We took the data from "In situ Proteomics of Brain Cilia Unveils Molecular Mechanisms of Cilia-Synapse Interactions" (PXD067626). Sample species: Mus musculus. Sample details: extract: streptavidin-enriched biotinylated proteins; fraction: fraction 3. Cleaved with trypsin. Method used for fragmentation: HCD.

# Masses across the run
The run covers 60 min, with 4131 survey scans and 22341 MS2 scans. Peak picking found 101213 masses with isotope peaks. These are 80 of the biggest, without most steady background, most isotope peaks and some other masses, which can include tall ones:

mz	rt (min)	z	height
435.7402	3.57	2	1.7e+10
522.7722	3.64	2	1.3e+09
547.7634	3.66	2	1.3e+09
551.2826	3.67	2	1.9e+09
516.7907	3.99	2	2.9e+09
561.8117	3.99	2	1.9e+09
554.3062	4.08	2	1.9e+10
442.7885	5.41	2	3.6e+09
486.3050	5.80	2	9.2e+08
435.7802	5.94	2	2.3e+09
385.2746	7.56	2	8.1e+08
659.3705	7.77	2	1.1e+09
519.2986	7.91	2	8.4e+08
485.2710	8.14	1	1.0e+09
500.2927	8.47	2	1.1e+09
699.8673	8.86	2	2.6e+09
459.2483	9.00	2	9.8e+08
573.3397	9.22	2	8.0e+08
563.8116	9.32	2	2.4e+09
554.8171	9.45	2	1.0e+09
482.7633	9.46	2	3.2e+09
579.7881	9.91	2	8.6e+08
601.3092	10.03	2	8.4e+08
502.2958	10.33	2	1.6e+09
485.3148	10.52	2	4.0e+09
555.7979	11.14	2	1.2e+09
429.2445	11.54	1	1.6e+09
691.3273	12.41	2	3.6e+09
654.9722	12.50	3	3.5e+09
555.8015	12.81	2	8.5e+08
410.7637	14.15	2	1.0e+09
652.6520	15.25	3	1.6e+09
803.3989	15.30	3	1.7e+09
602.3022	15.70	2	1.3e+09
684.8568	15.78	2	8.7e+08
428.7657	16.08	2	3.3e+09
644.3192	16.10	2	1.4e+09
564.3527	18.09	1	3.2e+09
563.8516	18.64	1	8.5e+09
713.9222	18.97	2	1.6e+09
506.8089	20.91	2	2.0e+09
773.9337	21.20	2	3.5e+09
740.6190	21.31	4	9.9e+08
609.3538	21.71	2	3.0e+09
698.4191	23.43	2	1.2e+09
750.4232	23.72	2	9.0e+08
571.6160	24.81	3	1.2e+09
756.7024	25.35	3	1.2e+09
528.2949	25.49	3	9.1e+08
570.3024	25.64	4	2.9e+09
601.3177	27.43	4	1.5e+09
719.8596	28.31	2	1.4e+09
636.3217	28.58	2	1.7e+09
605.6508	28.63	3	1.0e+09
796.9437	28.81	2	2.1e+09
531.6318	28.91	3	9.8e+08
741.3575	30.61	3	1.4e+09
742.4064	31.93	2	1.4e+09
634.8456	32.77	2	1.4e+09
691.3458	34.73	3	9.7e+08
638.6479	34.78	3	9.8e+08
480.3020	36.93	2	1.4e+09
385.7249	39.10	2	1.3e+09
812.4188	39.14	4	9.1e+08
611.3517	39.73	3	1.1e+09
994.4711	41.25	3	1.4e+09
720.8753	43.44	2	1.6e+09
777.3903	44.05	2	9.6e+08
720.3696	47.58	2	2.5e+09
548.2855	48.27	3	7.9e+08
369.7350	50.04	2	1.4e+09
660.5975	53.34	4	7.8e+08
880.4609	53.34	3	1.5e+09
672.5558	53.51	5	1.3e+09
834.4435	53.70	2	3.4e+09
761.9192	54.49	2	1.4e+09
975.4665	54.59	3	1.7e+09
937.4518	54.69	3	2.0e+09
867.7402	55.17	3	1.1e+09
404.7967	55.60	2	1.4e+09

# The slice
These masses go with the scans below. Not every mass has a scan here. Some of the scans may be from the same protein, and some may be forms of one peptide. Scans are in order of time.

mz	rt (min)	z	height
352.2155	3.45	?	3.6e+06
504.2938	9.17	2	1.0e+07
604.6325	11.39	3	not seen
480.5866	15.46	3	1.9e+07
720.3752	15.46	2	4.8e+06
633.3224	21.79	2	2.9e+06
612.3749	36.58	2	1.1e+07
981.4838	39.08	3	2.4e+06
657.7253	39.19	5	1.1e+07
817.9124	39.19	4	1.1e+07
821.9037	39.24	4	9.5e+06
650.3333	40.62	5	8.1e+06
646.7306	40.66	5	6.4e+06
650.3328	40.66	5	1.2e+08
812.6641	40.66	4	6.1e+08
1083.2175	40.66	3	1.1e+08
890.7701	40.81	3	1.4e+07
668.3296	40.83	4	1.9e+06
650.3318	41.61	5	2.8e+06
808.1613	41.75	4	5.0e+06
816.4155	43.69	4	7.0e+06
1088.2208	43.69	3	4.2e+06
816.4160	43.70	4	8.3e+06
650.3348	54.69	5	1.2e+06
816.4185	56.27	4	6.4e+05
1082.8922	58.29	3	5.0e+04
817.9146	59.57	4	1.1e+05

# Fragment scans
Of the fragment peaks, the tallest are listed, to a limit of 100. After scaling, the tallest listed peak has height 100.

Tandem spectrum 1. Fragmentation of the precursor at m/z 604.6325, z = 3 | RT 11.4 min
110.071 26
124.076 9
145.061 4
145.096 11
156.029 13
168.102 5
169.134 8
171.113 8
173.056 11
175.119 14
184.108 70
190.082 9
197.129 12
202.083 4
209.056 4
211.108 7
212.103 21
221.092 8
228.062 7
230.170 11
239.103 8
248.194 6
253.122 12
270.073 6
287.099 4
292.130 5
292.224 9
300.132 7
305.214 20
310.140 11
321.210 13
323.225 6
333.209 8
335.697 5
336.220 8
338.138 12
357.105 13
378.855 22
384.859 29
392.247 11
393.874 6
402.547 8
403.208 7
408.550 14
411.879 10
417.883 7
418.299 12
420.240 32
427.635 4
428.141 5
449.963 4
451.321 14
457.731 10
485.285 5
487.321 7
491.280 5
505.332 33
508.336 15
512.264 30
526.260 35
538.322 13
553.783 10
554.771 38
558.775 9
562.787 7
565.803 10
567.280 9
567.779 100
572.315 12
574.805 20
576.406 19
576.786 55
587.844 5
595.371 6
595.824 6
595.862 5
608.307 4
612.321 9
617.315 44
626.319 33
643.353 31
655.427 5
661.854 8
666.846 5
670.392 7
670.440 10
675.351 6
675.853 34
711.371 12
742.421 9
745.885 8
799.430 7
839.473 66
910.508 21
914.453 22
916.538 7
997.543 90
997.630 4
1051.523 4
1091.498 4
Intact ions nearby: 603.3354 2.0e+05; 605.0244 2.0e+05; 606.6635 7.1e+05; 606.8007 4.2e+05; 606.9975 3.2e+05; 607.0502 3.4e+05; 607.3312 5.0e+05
Peaks accounted for: 110.071: immonium H, 173.056: y2-NH3, 190.082: y2, 287.099: y3-NH3, 305.214: cleaved tag, 335.697: b3++, 418.299: b1, 457.731: b5++, 526.260: b6++, 567.779: b7-H2O++, 576.786: b7++, 617.315: b8-H2O++, 626.319: b8++, 666.846: b9-H2O++, 670.392: b3, 675.853: b9++, 711.371: b10++, 745.885: b11-H2O++, 799.430: b4, 914.453: b5, 1051.523: b6
First choice: [TMTpro]-LHDEDHTVVASNNG (99%)
Source protein: Propionyl-CoA carboxylase alpha chain, mitochondrial (Pcca, Q91ZA3)

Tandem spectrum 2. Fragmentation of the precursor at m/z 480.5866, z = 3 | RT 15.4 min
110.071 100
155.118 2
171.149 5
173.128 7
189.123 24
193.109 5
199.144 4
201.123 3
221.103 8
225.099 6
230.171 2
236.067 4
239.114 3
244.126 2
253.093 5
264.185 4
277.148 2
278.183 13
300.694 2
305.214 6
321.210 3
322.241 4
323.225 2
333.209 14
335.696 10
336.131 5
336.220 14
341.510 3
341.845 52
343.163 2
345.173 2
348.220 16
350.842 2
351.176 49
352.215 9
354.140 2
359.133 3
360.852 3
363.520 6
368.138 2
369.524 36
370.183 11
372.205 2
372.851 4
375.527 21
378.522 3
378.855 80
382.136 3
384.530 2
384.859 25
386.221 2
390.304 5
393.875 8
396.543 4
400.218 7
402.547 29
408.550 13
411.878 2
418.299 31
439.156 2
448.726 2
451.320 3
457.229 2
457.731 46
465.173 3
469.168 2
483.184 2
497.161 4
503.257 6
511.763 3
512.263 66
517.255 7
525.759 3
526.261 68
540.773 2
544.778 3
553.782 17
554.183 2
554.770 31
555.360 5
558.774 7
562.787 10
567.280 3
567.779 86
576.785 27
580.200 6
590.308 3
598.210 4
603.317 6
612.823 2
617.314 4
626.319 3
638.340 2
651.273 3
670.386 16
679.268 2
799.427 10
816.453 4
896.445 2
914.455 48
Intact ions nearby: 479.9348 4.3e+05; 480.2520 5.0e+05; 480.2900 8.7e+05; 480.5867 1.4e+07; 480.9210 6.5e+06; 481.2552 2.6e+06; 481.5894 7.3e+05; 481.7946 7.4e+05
Relative to scan 1, the neutral mass is about 372.14 Da lighter. Shared peaks include scan 1's b3, b3++, b4, b5, b5++, b6++, b7++ and b8++.
Peaks accounted for: 110.071: immonium H, 171.149: internal VV-CO, 173.128: internal TV-CO, 189.123: y2, 199.144: internal VV, 201.123: internal TV, 221.103: internal HT-H2O, 225.099: internal HD-CO, 239.114: internal HT, 253.093: internal HD, 278.183: b2++, 305.214: cleaved tag, 335.696: b3++, 336.131: internal DHT-H2O, 354.140: internal DHT, 382.136: internal HDE, 390.304: a1, 400.218: b4++, 418.299: b1, 448.726: b5-H2O++, 457.731: b5++, 483.184: internal EDHT, 497.161: internal HDED, 517.255: b6-H2O++, 526.261: b6++, 555.360: b2, 567.779: b7-H2O++, 576.785: b7++, 617.314: b8-H2O++, 626.319: b8++, 670.386: b3, 799.427: b4, 896.445: b5-H2O, 914.455: b5
First choice: [TMTpro]-LHDEDHTVVA (99%)
Source protein: Propionyl-CoA carboxylase alpha chain, mitochondrial (Pcca, Q91ZA3)

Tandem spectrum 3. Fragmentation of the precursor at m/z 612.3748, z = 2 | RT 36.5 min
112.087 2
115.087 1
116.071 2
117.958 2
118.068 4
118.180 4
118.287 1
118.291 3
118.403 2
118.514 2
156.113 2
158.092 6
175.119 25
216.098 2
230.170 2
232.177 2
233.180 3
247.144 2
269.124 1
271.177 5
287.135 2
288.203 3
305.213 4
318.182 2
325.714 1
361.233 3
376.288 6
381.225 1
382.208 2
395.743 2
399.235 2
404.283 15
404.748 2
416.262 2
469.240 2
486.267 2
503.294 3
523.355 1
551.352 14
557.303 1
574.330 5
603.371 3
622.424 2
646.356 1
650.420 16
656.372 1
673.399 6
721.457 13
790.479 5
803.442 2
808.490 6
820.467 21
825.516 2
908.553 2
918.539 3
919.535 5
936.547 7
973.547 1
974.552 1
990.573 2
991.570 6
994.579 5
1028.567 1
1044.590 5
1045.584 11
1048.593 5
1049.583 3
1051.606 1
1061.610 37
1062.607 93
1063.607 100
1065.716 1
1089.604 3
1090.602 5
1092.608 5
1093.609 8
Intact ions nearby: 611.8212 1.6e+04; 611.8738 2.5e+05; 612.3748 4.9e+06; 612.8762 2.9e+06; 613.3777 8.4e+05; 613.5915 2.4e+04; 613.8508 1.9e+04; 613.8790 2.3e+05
Peaks accounted for: 112.087: immonium R-NH3, 158.092: y1-NH3, 175.119: y1, 269.124: internal ASQ-H2O, 271.177: y2-NH3, 287.135: internal ASQ, 288.203: y2, 305.213: cleaved tag, 318.182: internal FVA, 376.288: a1, 399.235: y3-NH3, 404.283: b1, 416.262: y3, 486.267: y4-NH3, 503.294: y4, 523.355: a2, 551.352: b2, 557.303: y5-NH3, 574.330: y5, 603.371: p-H2O++, 622.424: a3, 650.420: b3, 656.372: y6-NH3, 673.399: y6, 721.457: b4, 790.479: b5-H2O, 803.442: y7-NH3, 808.490: b5, 820.467: y7, 908.553: a6, 918.539: b6-H2O, 936.547: b6
First choice: [TMTpro]-VFVASQLR (99%)
Source protein: Propionyl-CoA carboxylase alpha chain, mitochondrial (Pcca, Q91ZA3)

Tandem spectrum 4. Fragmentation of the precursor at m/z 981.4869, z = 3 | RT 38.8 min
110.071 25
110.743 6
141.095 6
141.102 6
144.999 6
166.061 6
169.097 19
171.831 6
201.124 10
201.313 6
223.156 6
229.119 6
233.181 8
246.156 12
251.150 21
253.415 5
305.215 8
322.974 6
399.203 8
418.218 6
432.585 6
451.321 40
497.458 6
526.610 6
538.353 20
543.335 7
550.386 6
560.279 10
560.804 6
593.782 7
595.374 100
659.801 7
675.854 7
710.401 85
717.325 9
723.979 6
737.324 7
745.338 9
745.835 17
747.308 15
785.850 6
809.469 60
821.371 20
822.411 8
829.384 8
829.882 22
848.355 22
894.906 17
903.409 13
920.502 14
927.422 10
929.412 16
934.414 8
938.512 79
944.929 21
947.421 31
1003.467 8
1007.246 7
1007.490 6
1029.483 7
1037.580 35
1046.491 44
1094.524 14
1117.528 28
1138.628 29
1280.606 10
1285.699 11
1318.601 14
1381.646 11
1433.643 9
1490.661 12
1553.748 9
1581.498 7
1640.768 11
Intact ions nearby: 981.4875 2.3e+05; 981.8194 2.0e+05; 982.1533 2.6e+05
Peaks accounted for: 110.071: immonium H, 141.102: internal PA-CO, 169.097: internal PA, 201.124: internal TV, 223.156: a2, 229.119: internal VE, 251.150: b2, 305.215: cleaved tag, 451.321: y1, 538.353: y2, 593.782: b11-H2O++, 595.374: y3, 659.801: b12++, 710.401: y4, 745.338: b14++, 747.308: b6, 809.469: y5, 829.384: b16++, 848.355: b7, 920.502: y6-H2O, 929.412: b8-H2O, 938.512: y6, 944.929: b18-NH3++, 947.421: b8, 1037.580: y7, 1046.491: b9, 1117.528: b10, 1138.628: y8, 1285.699: y9, 1318.601: b12
First choice: LHDEDHTVVASNNGPAFTVEVDGSK[TMTpro] (99%)
Source protein: Propionyl-CoA carboxylase alpha chain, mitochondrial (Pcca, Q91ZA3)

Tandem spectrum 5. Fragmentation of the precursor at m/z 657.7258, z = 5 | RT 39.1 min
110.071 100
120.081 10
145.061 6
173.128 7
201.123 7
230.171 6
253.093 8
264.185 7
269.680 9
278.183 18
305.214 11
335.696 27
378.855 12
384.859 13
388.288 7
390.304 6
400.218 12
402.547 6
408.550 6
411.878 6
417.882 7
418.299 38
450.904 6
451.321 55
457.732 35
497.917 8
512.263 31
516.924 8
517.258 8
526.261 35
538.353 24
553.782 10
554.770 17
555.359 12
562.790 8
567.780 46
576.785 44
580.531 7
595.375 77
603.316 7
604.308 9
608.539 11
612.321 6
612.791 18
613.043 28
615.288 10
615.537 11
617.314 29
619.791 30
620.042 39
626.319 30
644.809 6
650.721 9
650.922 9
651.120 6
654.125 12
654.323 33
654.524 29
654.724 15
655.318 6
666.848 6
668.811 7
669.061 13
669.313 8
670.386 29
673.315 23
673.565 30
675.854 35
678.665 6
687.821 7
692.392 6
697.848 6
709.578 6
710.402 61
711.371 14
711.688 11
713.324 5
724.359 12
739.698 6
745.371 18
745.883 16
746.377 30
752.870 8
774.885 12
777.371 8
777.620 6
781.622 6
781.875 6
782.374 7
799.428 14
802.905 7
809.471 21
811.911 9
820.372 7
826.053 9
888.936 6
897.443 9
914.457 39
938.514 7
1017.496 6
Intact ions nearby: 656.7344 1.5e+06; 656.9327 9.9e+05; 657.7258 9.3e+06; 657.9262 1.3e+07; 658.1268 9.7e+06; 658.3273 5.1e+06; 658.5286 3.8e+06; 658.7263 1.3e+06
Relative to scan 4, this peptide measures about 342.15 Da heavier. Shared peaks include scan 4's y1, y2, y3, y4 and y5.
Peaks accounted for: 110.071: immonium H, 120.081: immonium F, 145.061: internal GS, 173.128: internal TV-CO, 201.123: internal TV, 253.093: internal HD, 269.680: y2++, 278.183: b2++, 305.214: cleaved tag, 335.696: b3++, 384.859: b7+++, 390.304: a1, 400.218: b4++, 417.882: b8+++, 418.299: b1, 450.904: b9+++, 451.321: y1, 457.732: b5++, 517.258: b6-H2O++, 526.261: b6++, 538.353: y2, 555.359: b2, 567.780: b7-H2O++, 576.785: b7++, 595.375: y3, 617.314: b8-H2O++, 626.319: b8++, 654.125: p-H2O^5, 654.323: p-NH3^5, 654.524: p-NH3^5 isotope, 654.724: p-NH3^5 2nd isotope, 666.848: b9-H2O++, 670.386: b3, 675.854: b9++, 692.392: y4-H2O, 697.848: y10++, 710.402: y4, 711.371: b10++, 745.883: b11-H2O++, 746.377: y11++, 774.885: y12++, 799.428: b4, 802.905: b12-H2O++, 809.471: y5, 811.911: b12++, 826.053: b20+++, 897.443: b14++, 914.457: b5, 1017.496: y17++
First choice: [TMTpro]-LHDEDHTVVASNNGPAFTVEVDGSK[TMTpro] plus a calcium ion in place of two protons (+37.947 Da), site not determined (90%)
Source protein: Propionyl-CoA carboxylase alpha chain, mitochondrial (Pcca, Q91ZA3)

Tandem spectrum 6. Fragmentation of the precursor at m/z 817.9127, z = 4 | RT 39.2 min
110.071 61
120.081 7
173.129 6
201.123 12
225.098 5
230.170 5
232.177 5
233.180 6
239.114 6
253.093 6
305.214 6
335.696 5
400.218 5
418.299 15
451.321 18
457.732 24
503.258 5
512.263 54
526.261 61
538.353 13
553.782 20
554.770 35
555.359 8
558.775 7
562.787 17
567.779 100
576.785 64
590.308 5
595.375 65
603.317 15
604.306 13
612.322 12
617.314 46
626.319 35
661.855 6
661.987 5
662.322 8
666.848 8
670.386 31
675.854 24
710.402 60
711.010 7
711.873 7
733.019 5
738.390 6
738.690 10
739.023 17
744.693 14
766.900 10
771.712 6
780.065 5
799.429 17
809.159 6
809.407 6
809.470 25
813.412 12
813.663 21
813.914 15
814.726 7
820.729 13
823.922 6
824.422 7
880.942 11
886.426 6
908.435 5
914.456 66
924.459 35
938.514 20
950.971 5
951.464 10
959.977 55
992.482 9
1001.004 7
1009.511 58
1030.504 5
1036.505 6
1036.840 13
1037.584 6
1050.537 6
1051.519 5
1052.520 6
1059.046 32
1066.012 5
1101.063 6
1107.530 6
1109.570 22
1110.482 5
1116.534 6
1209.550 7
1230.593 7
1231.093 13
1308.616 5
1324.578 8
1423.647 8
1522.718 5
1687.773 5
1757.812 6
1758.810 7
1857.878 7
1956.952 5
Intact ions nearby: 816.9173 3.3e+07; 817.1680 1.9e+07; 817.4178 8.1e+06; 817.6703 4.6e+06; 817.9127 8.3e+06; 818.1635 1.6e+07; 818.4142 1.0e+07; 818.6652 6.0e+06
Peaks accounted for: -
First choice: not identified

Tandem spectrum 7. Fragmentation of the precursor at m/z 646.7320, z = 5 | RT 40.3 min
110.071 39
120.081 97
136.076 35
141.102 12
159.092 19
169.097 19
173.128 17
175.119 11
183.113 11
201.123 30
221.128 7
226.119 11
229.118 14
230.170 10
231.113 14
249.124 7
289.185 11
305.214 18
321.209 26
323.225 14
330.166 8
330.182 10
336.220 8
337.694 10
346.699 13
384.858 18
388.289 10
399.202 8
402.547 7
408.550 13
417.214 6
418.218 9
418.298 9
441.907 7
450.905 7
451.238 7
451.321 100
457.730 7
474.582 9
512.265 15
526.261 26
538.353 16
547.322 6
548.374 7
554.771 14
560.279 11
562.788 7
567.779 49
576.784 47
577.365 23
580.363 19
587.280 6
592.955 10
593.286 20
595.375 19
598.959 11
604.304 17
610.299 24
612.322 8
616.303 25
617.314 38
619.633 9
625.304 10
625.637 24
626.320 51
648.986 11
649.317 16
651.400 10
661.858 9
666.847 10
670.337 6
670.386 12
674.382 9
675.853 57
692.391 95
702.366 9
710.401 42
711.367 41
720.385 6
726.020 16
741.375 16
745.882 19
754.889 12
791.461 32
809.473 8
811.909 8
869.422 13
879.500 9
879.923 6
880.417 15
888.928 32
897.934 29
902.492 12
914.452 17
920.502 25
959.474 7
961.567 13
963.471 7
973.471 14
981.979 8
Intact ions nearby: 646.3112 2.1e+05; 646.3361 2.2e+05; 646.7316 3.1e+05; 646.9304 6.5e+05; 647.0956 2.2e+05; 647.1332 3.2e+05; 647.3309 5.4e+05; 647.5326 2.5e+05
Compared with scan 4, the neutral mass is about 287.18 Da heavier. Recurring here: that scan's y1, y2, y3, y4 and y5. Shifted by that mass, divided by the ion's charge: scan 4's b14++ to 888.928.
Peaks accounted for: 110.071: immonium H, 120.081: immonium F, 141.102: internal PA-CO, 169.097: internal PA, 173.128: internal TV-CO, 183.113: internal TV-H2O, 201.123: internal TV, 221.128: internal FT-CO, 226.119: internal GPA, 229.118: internal VE, 231.113: internal FT-H2O, 249.124: internal FT, 289.185: y3-H2O++, 305.214: cleaved tag, 330.166: internal TVE, 346.699: y4-H2O++, 384.858: b7+++, 417.214: internal PAFT, 418.298: b1, 450.905: b9+++, 451.238: b9+++ isotope, 451.321: y1, 457.730: b5++, 474.582: b10+++, 526.261: b6++, 538.353: y2, 567.779: b7-H2O++, 576.784: b7++, 577.365: y3-H2O, 592.955: b14+++, 593.286: b14+++ isotope, 595.375: y3, 617.314: b8-H2O++, 625.304: b15+++, 626.320: b8++, 648.986: b16+++, 649.317: b16+++ isotope, 666.847: b9-H2O++, 670.386: b3, 675.853: b9++, 692.391: y4-H2O, 702.366: b10-H2O++, 710.401: y4, 711.367: b10++, 745.882: b11-H2O++, 754.889: b11++, 791.461: y5-H2O, 809.473: y5, 811.909: b12++, 879.923: b14-H2O++, 880.417: b14-NH3++, 888.928: b14++, 914.452: b5, 920.502: y6-H2O
First choice: [TMTpro]-LHDEDHTVVASNN[Ammonia-loss]GPAFTVEVDGSK[TMTpro] (65%); or [TMTpro]-LHDEDHTVVASN[Ammonia-loss]NGPAFTVEVDGSK[TMTpro] (10%); or anything else (25%)
Source protein: Propionyl-CoA carboxylase alpha chain, mitochondrial (Pcca, Q91ZA3), if the peptide is right

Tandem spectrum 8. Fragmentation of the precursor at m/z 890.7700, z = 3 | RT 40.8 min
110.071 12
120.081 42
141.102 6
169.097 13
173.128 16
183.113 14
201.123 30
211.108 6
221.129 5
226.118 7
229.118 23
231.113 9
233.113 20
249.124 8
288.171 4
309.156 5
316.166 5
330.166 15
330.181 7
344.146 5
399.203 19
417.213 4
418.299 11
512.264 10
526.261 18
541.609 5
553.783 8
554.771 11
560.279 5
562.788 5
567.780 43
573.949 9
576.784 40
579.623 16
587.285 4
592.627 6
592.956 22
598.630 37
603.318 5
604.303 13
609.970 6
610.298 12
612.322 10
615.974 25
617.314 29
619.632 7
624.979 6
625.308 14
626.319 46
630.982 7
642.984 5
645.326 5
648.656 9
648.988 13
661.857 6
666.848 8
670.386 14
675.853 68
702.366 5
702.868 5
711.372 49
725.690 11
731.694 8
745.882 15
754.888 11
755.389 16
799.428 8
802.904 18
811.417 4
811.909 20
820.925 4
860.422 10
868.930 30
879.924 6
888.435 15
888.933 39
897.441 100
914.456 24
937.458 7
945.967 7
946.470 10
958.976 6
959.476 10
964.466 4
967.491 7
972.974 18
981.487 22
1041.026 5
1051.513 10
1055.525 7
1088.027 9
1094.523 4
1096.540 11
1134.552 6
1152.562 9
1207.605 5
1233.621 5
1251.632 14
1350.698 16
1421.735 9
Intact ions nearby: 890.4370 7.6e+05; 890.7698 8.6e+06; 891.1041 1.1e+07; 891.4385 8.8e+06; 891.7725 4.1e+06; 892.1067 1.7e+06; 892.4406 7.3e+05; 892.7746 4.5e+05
Compared with scan 1, the neutral mass is about 858.41 Da heavier. The peaks in common include that scan's b4, b5, b6, b6++, b7++, b8++, b9++ and b10++.
Peaks accounted for: 110.071: immonium H, 120.081: immonium F, 141.102: internal PA-CO, 169.097: internal PA, 173.128: internal TV-CO, 183.113: internal TV-H2O, 201.123: internal TV, 211.108: internal VE-H2O, 221.129: internal FT-CO, 226.118: internal GPA, 229.118: internal VE, 231.113: internal FT-H2O, 233.113: y2, 249.124: internal FT, 316.166: internal PAF, 330.166: internal TVE, 344.146: y3-H2O, 417.213: internal PAFT, 418.299: b1, 526.261: b6++, 567.780: b7-H2O++, 576.784: b7++, 617.314: b8-H2O++, 626.319: b8++, 645.326: internal PAFTVE, 666.848: b9-H2O++, 670.386: b3, 675.853: b9++, 702.366: b10-H2O++, 702.868: b10-H2O++ isotope, 711.372: b10++, 745.882: b11-H2O++, 754.888: b11++, 755.389: b11++ isotope, 799.428: b4, 802.904: b12-H2O++, 811.909: b12++, 860.422: b13-NH3++, 868.930: b13++, 888.435: b14-H2O++, 888.933: b14-NH3++, 897.441: b14++, 914.456: b5, 937.458: b15-NH3++, 945.967: b15++, 946.470: b15++ isotope, 972.974: b16-NH3++, 981.487: b16++, 1051.513: b6, 1096.540: b18-H2O++, 1134.552: b7-H2O, 1152.562: b7, 1233.621: b8-H2O, 1251.632: b8, 1350.698: b9, 1421.735: b10
First choice: [TMTpro]-LHDEDHTVVASNNGPAFTVEVD (99%)
Source protein: Propionyl-CoA carboxylase alpha chain, mitochondrial (Pcca, Q91ZA3)

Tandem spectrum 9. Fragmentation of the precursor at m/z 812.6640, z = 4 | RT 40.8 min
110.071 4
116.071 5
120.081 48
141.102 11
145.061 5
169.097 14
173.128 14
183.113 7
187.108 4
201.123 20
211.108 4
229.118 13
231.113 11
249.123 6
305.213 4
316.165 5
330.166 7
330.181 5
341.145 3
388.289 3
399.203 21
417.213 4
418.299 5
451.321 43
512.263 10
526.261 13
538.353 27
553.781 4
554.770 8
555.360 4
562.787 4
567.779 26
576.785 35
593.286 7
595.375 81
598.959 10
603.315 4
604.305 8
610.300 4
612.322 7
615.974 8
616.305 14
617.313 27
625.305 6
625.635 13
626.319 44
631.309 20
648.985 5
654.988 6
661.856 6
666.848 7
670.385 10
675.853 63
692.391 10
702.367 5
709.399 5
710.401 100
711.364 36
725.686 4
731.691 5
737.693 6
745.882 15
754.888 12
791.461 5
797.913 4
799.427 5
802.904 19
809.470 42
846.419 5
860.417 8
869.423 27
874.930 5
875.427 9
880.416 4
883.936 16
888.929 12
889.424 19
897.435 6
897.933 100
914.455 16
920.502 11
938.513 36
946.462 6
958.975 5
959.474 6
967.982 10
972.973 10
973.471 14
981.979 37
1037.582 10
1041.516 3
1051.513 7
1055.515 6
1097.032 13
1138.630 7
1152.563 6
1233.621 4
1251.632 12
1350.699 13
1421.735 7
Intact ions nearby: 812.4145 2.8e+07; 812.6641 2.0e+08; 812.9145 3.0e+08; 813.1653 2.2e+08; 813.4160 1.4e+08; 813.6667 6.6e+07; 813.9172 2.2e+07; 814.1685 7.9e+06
Against scan 4, the neutral mass is about 305.19 Da heavier. The peaks in common include scan 4's y1, y2, y3, y4, y5, y6, y7 and y8. Moved by the same mass, divided by the ion's charge: scan 4's b14++ to 897.933, b16++ to 981.979.
Peaks accounted for: 110.071: immonium H, 120.081: immonium F, 141.102: internal PA-CO, 145.061: internal GS, 169.097: internal PA, 173.128: internal TV-CO, 183.113: internal TV-H2O, 201.123: internal TV, 211.108: internal VE-H2O, 229.118: internal VE, 231.113: internal FT-H2O, 249.123: internal FT, 305.213: cleaved tag, 316.165: internal PAF, 330.166: internal TVE, 341.145: internal N[Deamidated]GPA, 417.213: internal PAFT, 418.299: b1, 451.321: y1, 526.261: b6++, 538.353: y2, 555.360: b2, 567.779: b7-H2O++, 576.785: b7++, 595.375: y3, 598.959: b14+++, 617.313: b8-H2O++, 626.319: b8++, 631.309: b15+++, 654.988: b16+++, 666.848: b9-H2O++, 670.385: b3, 675.853: b9++, 692.391: y4-H2O, 702.367: b10-H2O++, 710.401: y4, 737.693: b18+++, 745.882: b11-H2O++, 754.888: b11++, 791.461: y5-H2O, 799.427: b4, 802.904: b12-H2O++, 809.470: y5, 860.417: b13-H2O++, 869.423: b13++, 888.929: b14-H2O++, 889.424: b14-NH3++, 897.933: b14++, 914.455: b5, 920.502: y6-H2O, 938.513: y6, 946.462: b15++, 972.973: b16-H2O++, 973.471: b16-NH3++, 981.979: b16++, 1037.582: y7, 1051.513: b6, 1055.515: b17++, 1097.032: b18-H2O++, 1138.630: y8, 1152.563: b7, 1233.621: b8-H2O, 1251.632: b8, 1350.699: b9, 1421.735: b10
First choice: [TMTpro]-LHDEDHTVVASNN[Deamidated]GPAFTVEVDGSK[TMTpro] (85%); or [TMTpro]-LHDEDHTVVASN[Deamidated]NGPAFTVEVDGSK[TMTpro] (15%)
Source protein: Propionyl-CoA carboxylase alpha chain, mitochondrial (Pcca, Q91ZA3)

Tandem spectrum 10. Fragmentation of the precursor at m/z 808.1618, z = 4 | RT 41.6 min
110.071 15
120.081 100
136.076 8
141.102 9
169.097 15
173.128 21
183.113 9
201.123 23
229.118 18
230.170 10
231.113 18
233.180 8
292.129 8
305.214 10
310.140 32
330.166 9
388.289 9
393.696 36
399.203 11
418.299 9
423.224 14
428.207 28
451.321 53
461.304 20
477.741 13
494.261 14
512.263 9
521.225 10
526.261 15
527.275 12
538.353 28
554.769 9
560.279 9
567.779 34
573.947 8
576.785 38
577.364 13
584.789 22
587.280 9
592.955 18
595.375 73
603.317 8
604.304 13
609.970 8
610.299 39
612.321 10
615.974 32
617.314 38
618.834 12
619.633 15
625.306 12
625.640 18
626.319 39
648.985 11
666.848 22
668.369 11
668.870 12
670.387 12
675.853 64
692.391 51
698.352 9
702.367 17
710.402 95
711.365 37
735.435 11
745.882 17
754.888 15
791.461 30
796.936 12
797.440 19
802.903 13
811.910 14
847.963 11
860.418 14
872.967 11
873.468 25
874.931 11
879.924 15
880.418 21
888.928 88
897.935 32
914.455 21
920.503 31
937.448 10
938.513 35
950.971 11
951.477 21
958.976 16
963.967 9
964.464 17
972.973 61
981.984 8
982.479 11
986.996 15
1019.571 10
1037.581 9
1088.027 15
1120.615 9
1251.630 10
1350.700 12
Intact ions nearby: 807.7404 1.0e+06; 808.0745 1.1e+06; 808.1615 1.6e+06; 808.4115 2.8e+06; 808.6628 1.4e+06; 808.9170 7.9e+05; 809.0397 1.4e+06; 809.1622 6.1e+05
Compared with scan 4, this peptide measures about 287.18 Da heavier. Shared peaks include that scan's y1, y2, y3, y4, y6 and y7. Moved by the same mass, divided by the ion's charge: scan 4's b14++ to 888.928, b16++ to 972.973.
Peaks accounted for: 110.071: immonium H, 120.081: immonium F, 141.102: internal PA-CO, 169.097: internal PA, 173.128: internal TV-CO, 183.113: internal TV-H2O, 201.123: internal TV, 229.118: internal VE, 305.214: cleaved tag, 330.166: internal TVE, 418.299: b1, 451.321: y1, 526.261: b6++, 538.353: y2, 567.779: b7-H2O++, 573.947: b13+++, 576.785: b7++, 577.364: y3-H2O, 592.955: b14+++, 595.375: y3, 617.314: b8-H2O++, 625.306: b15+++, 625.640: b15+++ isotope, 626.319: b8++, 648.985: b16+++, 666.848: b9-H2O++, 670.387: b3, 675.853: b9++, 692.391: y4-H2O, 702.367: b10-H2O++, 710.402: y4, 745.882: b11-H2O++, 754.888: b11++, 791.461: y5-H2O, 802.903: b12-H2O++, 811.910: b12++, 860.418: b13++, 879.924: b14-H2O++, 880.418: b14-NH3++, 888.928: b14++, 914.455: b5, 920.503: y6-H2O, 937.448: b15++, 938.513: y6, 963.967: b16-H2O++, 964.464: b16-NH3++, 972.973: b16++, 1019.571: y7-H2O, 1037.581: y7, 1088.027: b18-H2O++, 1120.615: y8-H2O, 1251.630: b8, 1350.700: b9
First choice: [TMTpro]-LHDEDHTVVASNN[Ammonia-loss]GPAFTVEVDGSK[TMTpro] (80%); or [TMTpro]-LHDEDHTVVASN[Ammonia-loss]NGPAFTVEVDGSK[TMTpro] (5%)
Source protein: Propionyl-CoA carboxylase alpha chain, mitochondrial (Pcca, Q91ZA3)

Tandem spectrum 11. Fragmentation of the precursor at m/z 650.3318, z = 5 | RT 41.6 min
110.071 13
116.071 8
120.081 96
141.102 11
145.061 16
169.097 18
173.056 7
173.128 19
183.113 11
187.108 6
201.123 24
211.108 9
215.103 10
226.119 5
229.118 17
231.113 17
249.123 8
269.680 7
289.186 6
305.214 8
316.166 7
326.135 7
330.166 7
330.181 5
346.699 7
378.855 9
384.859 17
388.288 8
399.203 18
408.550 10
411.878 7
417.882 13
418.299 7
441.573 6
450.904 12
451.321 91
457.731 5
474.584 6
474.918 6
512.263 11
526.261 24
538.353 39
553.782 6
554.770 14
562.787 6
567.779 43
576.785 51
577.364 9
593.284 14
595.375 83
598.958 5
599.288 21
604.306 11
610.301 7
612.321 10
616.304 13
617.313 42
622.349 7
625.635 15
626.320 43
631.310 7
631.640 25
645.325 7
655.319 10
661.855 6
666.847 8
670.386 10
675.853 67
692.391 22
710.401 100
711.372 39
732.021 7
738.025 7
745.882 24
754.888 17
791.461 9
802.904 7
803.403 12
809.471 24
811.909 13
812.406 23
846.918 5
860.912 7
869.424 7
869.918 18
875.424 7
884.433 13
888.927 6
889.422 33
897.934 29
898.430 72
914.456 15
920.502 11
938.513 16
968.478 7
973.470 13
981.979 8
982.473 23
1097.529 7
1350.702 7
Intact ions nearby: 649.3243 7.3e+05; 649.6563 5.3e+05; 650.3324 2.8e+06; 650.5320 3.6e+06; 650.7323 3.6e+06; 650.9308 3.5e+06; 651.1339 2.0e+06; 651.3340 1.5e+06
The same neutral mass as scan 9, in a different charge state. The peaks in common include scan 9's b15+++, b16++, y1, y2, y3, y4, y5 and y6.
Peaks accounted for: 110.071: immonium H, 120.081: immonium F, 141.102: internal PA-CO, 145.061: internal GS, 169.097: internal PA, 173.056: internal N[Deamidated]G, 173.128: internal TV-CO, 183.113: internal TV-H2O, 187.108: internal VD-CO, 201.123: internal TV, 211.108: internal VE-H2O, 215.103: internal VD, 226.119: internal GPA, 229.118: internal VE, 231.113: internal FT-H2O, 249.123: internal FT, 269.680: y2++, 289.186: y3-H2O++, 305.214: cleaved tag, 316.166: internal PAF, 330.166: internal TVE, 346.699: y4-H2O++, 384.859: b7+++, 417.882: b8+++, 418.299: b1, 450.904: b9+++, 451.321: y1, 457.731: b5++, 474.584: b10+++, 474.918: b10+++ isotope, 526.261: b6++, 538.353: y2, 567.779: b7-H2O++, 576.785: b7++, 577.364: y3-H2O, 595.375: y3, 598.958: b14+++, 617.313: b8-H2O++, 626.320: b8++, 631.310: b15+++, 645.325: internal PAFTVE, 666.847: b9-H2O++, 670.386: b3, 675.853: b9++, 692.391: y4-H2O, 710.401: y4, 711.372: b10++, 745.882: b11-H2O++, 754.888: b11++, 791.461: y5-H2O, 802.904: b12-H2O++, 803.403: b12-NH3++, 809.471: y5, 811.909: b12++, 812.406: b12++ isotope, 860.912: b13-NH3++, 869.424: b13++, 888.927: b14-H2O++, 889.422: b14-NH3++, 897.934: b14++, 898.430: y23+++, 914.456: b5, 920.502: y6-H2O, 938.513: y6, 973.470: b16-NH3++, 981.979: b16++, 1097.529: b18-NH3++, 1350.702: b9
First choice: [TMTpro]-LHDEDHTVVASNN[Deamidated]GPAFTVEVDGSK[TMTpro] (85%); or [TMTpro]-LHDEDHTVVASN[Deamidated]NGPAFTVEVDGSK[TMTpro] (10%)
Source protein: Propionyl-CoA carboxylase alpha chain, mitochondrial (Pcca, Q91ZA3)

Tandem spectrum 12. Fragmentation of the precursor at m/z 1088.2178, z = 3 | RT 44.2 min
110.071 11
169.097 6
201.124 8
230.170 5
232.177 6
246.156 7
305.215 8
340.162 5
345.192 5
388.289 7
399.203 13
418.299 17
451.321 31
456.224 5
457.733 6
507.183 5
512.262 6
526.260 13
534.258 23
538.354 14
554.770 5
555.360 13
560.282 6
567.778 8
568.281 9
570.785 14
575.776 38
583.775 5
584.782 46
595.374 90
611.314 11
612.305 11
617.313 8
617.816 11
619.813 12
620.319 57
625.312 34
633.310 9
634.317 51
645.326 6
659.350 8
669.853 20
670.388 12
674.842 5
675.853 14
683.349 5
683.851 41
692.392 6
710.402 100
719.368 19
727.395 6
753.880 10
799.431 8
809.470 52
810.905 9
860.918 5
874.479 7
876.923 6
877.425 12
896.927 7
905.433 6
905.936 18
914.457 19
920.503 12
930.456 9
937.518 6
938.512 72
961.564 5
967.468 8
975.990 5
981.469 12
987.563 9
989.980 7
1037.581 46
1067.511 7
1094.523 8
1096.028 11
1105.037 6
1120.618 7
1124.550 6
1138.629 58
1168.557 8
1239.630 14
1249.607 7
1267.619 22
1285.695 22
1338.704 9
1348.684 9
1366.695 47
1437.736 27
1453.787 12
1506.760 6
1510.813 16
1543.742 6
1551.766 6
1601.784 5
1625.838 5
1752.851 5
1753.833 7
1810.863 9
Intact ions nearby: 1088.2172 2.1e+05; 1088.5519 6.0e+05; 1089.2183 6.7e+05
Compared with scan 4, this peptide measures about 320.19 Da heavier. Recurring here: that scan's y2, y3, y4, y5, y6, y7, y8 and y9. Moved by the same mass: scan 4's b6 to 1067.511, b7 to 1168.557, b8 to 1267.619, b9 to 1366.695, b10 to 1437.736.
Peaks accounted for: 110.071: immonium H, 169.097: internal PA, 201.124: internal TV, 305.215: cleaved tag, 340.162: internal NGPA, 418.299: b1, 451.321: y1, 457.733: b5++, 534.258: b6++, 538.354: y2, 555.360: b2, 575.776: b7-H2O++, 584.782: b7++, 595.374: y3, 625.312: b8-H2O++, 634.317: b8++, 645.326: internal PAFTVE, 670.388: b3, 674.842: b9-H2O++, 683.851: b9++, 692.392: y4-H2O, 710.402: y4, 719.368: b10++, 727.395: y11++, 753.880: b11-H2O++, 799.431: b4, 809.470: y5, 810.905: b12-H2O++, 876.923: b13++, 877.425: b13++ isotope, 896.927: b14-NH3++, 905.433: b14++, 914.457: b5, 920.503: y6-H2O, 938.512: y6, 1037.581: y7, 1067.511: b6, 1105.037: b18-NH3++, 1120.618: y8-H2O, 1138.629: y8, 1168.557: b7, 1239.630: a8, 1249.607: b8-H2O, 1267.619: b8, 1285.695: y9, 1338.704: a9, 1348.684: b9-H2O, 1366.695: b9, 1437.736: b10, 1453.787: y11, 1506.760: b11-H2O, 1510.813: y12, 1752.851: b13
First choice: [TMTpro]-LHDEDH[Oxidation]TVVASNNGPAFTVEVDGSK[TMTpro] (90%)
Source protein: Propionyl-CoA carboxylase alpha chain, mitochondrial (Pcca, Q91ZA3)

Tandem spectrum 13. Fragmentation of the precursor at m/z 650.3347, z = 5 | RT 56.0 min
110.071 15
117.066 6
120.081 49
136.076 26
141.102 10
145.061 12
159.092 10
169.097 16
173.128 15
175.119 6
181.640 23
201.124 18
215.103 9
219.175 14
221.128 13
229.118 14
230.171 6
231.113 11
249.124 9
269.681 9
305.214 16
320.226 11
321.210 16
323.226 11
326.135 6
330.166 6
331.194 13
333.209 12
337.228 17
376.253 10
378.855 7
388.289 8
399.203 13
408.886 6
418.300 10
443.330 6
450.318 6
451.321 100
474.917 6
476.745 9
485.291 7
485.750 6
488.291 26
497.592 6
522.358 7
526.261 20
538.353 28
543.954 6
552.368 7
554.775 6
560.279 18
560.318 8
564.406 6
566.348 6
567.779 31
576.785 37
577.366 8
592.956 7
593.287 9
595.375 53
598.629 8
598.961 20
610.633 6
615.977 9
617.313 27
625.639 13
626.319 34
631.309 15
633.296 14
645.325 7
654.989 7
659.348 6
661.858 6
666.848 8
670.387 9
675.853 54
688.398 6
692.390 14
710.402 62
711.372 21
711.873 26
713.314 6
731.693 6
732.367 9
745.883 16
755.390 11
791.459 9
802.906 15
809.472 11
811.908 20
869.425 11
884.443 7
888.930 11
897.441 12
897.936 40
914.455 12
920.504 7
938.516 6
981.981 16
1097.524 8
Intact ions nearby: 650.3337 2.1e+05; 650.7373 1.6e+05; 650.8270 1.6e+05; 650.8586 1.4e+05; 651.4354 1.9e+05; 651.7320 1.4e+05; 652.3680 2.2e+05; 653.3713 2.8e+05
Same neutral mass as scan 9, at another charge, but 15 min later. Recurring here: that scan's b16++, b16+++, y1, y2, y3, y4, y5 and y6.
Peaks accounted for: 110.071: immonium H, 117.066: internal GS-CO, 120.081: immonium F, 141.102: internal PA-CO, 145.061: internal GS, 169.097: internal PA, 173.128: internal TV-CO, 201.124: internal TV, 215.103: internal VD, 221.128: internal FT-CO, 229.118: internal VE, 231.113: internal FT-H2O, 249.124: internal FT, 269.681: y2++, 305.214: cleaved tag, 330.166: internal TVE, 418.300: b1, 451.321: y1, 526.261: b6++, 538.353: y2, 567.779: b7-H2O++, 576.785: b7++, 577.366: y3-H2O, 595.375: y3, 598.961: b14+++, 617.313: b8-H2O++, 626.319: b8++, 631.309: b15+++, 645.325: internal PAFTVE, 654.989: b16+++, 666.848: b9-H2O++, 670.387: b3, 675.853: b9++, 692.390: y4-H2O, 710.402: y4, 711.372: b10++, 711.873: b10++ isotope, 745.883: b11-H2O++, 791.459: y5-H2O, 802.906: b12-H2O++, 809.472: y5, 811.908: b12++, 869.425: b13++, 888.930: b14-H2O++, 897.936: b14++, 914.455: b5, 920.504: y6-H2O, 938.516: y6, 981.981: b16++, 1097.524: b18-NH3++
First choice: [TMTpro]-LHDEDHTVVASNN[Deamidated]GPAFTVEVDGSK[TMTpro] (95%)
Source protein: Propionyl-CoA carboxylase alpha chain, mitochondrial (Pcca, Q91ZA3)

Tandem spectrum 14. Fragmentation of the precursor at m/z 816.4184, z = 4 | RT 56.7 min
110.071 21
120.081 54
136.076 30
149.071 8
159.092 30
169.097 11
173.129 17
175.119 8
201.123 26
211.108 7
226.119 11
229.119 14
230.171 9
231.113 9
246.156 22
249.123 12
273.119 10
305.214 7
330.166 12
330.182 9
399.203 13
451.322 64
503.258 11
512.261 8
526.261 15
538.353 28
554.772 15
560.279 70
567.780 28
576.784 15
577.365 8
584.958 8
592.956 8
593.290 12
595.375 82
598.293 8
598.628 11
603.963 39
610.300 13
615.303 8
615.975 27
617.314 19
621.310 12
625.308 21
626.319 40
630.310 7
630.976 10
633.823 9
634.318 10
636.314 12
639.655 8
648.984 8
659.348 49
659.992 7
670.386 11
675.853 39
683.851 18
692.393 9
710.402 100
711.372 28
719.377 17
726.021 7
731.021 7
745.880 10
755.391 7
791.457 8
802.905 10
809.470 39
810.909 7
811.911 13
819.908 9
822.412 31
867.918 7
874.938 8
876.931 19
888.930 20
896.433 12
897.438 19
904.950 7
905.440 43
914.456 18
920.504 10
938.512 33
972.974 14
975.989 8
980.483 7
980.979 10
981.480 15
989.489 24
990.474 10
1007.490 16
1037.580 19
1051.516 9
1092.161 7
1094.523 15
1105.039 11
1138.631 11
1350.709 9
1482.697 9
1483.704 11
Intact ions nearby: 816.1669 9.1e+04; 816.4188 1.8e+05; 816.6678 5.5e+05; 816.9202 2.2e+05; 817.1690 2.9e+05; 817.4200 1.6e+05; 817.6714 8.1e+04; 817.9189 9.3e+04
Peaks accounted for: -
First choice: unidentified

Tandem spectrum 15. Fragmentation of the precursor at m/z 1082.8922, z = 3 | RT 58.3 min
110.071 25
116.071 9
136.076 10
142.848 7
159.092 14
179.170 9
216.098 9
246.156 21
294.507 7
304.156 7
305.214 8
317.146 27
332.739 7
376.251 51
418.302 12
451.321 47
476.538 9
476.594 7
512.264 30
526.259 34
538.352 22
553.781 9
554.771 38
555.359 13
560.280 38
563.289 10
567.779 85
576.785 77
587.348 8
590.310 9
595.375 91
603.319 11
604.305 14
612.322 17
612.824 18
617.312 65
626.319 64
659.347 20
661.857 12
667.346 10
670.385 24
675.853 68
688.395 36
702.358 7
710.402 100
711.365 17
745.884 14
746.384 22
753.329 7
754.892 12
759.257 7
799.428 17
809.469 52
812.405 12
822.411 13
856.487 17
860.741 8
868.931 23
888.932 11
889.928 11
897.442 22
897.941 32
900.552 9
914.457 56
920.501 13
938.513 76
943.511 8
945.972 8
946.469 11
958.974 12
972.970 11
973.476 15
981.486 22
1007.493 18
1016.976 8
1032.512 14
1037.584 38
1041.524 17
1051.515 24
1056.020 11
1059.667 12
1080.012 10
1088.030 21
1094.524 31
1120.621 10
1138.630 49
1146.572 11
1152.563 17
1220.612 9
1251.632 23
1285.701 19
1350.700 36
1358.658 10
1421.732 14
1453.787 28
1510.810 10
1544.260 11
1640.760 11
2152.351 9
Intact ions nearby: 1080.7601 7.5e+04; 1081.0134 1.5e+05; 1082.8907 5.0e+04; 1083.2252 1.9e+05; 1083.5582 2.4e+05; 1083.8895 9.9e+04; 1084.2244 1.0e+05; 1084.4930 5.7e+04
Relative to scan 4, the neutral mass is about 304.22 Da heavier. Shared peaks include that scan's y2, y3, y4, y5, y6, y7, y8 and y9. Shifted by that mass: scan 4's b2 to 555.359, b6 to 1051.515, b7 to 1152.563, b8 to 1251.632, b9 to 1350.700.
Peaks accounted for: 110.071: immonium H, 305.214: cleaved tag, 418.302: b1, 451.321: y1, 526.259: b6++, 538.352: y2, 555.359: b2, 567.779: b7-H2O++, 576.785: b7++, 595.375: y3, 617.312: b8-H2O++, 626.319: b8++, 670.385: b3, 675.853: b9++, 710.402: y4, 711.365: b10++, 745.884: b11-H2O++, 746.384: b11-H2O++ isotope, 754.892: b11++, 799.428: b4, 809.469: y5, 868.931: b13++, 888.932: b14-NH3++, 897.442: b14++, 897.941: b14++ isotope, 914.457: b5, 920.501: y6-H2O, 938.513: y6, 945.972: b15++, 946.469: b15++ isotope, 972.970: b16-NH3++, 973.476: b16-NH3++ isotope, 981.486: b16++, 1037.584: y7, 1051.515: b6, 1120.621: y8-H2O, 1138.630: y8, 1146.572: b19-NH3++, 1152.563: b7, 1251.632: b8, 1285.701: y9, 1350.700: b9, 1421.732: b10, 1453.787: y11, 1510.810: y12
First choice: [TMTpro]-LHDEDHTVVASNNGPAFTVEVDGSK[TMTpro] (99%)
Source protein: Propionyl-CoA carboxylase alpha chain, mitochondrial (Pcca, Q91ZA3)

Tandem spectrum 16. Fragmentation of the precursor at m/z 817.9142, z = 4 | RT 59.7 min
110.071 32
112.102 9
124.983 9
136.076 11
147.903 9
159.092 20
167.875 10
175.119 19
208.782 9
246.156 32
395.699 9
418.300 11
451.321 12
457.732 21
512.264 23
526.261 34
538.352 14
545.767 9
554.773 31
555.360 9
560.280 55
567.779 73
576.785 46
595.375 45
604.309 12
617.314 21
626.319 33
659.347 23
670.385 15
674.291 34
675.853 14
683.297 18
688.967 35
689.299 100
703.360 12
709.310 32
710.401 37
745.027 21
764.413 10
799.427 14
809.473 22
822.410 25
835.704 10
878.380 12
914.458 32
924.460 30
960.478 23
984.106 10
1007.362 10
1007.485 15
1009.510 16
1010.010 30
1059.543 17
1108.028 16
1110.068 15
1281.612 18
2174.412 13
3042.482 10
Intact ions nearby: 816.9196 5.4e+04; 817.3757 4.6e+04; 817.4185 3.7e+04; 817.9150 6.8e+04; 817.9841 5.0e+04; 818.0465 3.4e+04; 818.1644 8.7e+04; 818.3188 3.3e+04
Relative to scan 15, this peptide measures about 21.97 Da heavier. The peaks in common include that scan's b7++, b8++, b9++, y1, y2, y3, y4 and y5.
Peaks accounted for: 110.071: immonium H, 418.300: b1, 451.321: y1, 457.732: b5++, 526.261: b6++, 538.352: y2, 555.360: b2, 567.779: b7-H2O++, 576.785: b7++, 595.375: y3, 617.314: b8-H2O++, 626.319: b8++, 670.385: b3, 675.853: b9++, 710.401: y4, 799.427: b4, 809.473: y5, 914.458: b5, 924.460: y15++, 1009.510: y17++, 1010.010: y17++ isotope
First choice: [TMTpro]-LHDEDHTVVASNNGPAFTVEVDGSK[TMTpro], carrying a sodium ion in place of a proton (+21.982 Da) at an undetermined site (90%)
Source protein: Propionyl-CoA carboxylase alpha chain, mitochondrial (Pcca, Q91ZA3)

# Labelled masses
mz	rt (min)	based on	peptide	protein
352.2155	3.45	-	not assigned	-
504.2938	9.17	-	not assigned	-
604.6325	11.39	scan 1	[TMTpro]-LHDEDHTVVASNNG	Pcca
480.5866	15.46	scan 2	[TMTpro]-LHDEDHTVVA	Pcca
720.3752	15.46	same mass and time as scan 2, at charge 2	[TMTpro]-LHDEDHTVVA	Pcca
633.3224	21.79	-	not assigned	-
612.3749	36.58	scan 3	[TMTpro]-VFVASQLR	Pcca
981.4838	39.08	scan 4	LHDEDHTVVASNNGPAFTVEVDGSK[TMTpro]	Pcca
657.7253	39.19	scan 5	[TMTpro]-LHDEDHTVVASNNGPAFTVEVDGSK[TMTpro] + a calcium ion in place of two protons (+37.947 Da) (site open)	Pcca
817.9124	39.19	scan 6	not assigned	-
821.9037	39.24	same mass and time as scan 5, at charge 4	[TMTpro]-LHDEDHTVVASNNGPAFTVEVDGSK[TMTpro] + a calcium ion in place of two protons (+37.947 Da) (site open)	Pcca
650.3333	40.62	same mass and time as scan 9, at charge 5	[TMTpro]-LHDEDHTVVASNN[Deamidated]GPAFTVEVDGSK[TMTpro] (site uncertain)	Pcca
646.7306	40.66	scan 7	[TMTpro]-LHDEDHTVVASNN[Ammonia-loss]GPAFTVEVDGSK[TMTpro] (uncertain)	Pcca, if the peptide is right
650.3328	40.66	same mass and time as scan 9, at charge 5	[TMTpro]-LHDEDHTVVASNN[Deamidated]GPAFTVEVDGSK[TMTpro] (site uncertain)	Pcca
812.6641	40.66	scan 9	[TMTpro]-LHDEDHTVVASNN[Deamidated]GPAFTVEVDGSK[TMTpro] (site uncertain)	Pcca
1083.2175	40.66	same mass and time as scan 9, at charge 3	[TMTpro]-LHDEDHTVVASNN[Deamidated]GPAFTVEVDGSK[TMTpro] (site uncertain)	Pcca
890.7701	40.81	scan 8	[TMTpro]-LHDEDHTVVASNNGPAFTVEVD	Pcca
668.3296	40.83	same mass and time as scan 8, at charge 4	[TMTpro]-LHDEDHTVVASNNGPAFTVEVD	Pcca
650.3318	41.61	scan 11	[TMTpro]-LHDEDHTVVASNN[Deamidated]GPAFTVEVDGSK[TMTpro] (site uncertain)	Pcca
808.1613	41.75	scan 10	[TMTpro]-LHDEDHTVVASNN[Ammonia-loss]GPAFTVEVDGSK[TMTpro] (site uncertain)	Pcca
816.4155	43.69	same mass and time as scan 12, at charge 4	[TMTpro]-LHDEDH[Oxidation]TVVASNNGPAFTVEVDGSK[TMTpro]	Pcca
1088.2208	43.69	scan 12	[TMTpro]-LHDEDH[Oxidation]TVVASNNGPAFTVEVDGSK[TMTpro]	Pcca
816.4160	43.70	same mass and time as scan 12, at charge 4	[TMTpro]-LHDEDH[Oxidation]TVVASNNGPAFTVEVDGSK[TMTpro]	Pcca
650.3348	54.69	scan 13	[TMTpro]-LHDEDHTVVASNN[Deamidated]GPAFTVEVDGSK[TMTpro]	Pcca
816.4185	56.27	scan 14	not assigned	-
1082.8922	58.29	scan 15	[TMTpro]-LHDEDHTVVASNNGPAFTVEVDGSK[TMTpro]	Pcca
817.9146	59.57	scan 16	[TMTpro]-LHDEDHTVVASNNGPAFTVEVDGSK[TMTpro] and a sodium ion in place of a proton (+21.982 Da), position not fixed by the fragments	Pcca

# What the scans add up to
- Scans 1, 2, 3, 4, 5, 8, 9, 10, 11, 12, 13, 15 and 16: 5 peptides of Propionyl-CoA carboxylase alpha chain, mitochondrial (Pcca, Q91ZA3). These scans cover residues 528-535 and 561-585 of its 724 residues. Scan 7 may belong here too.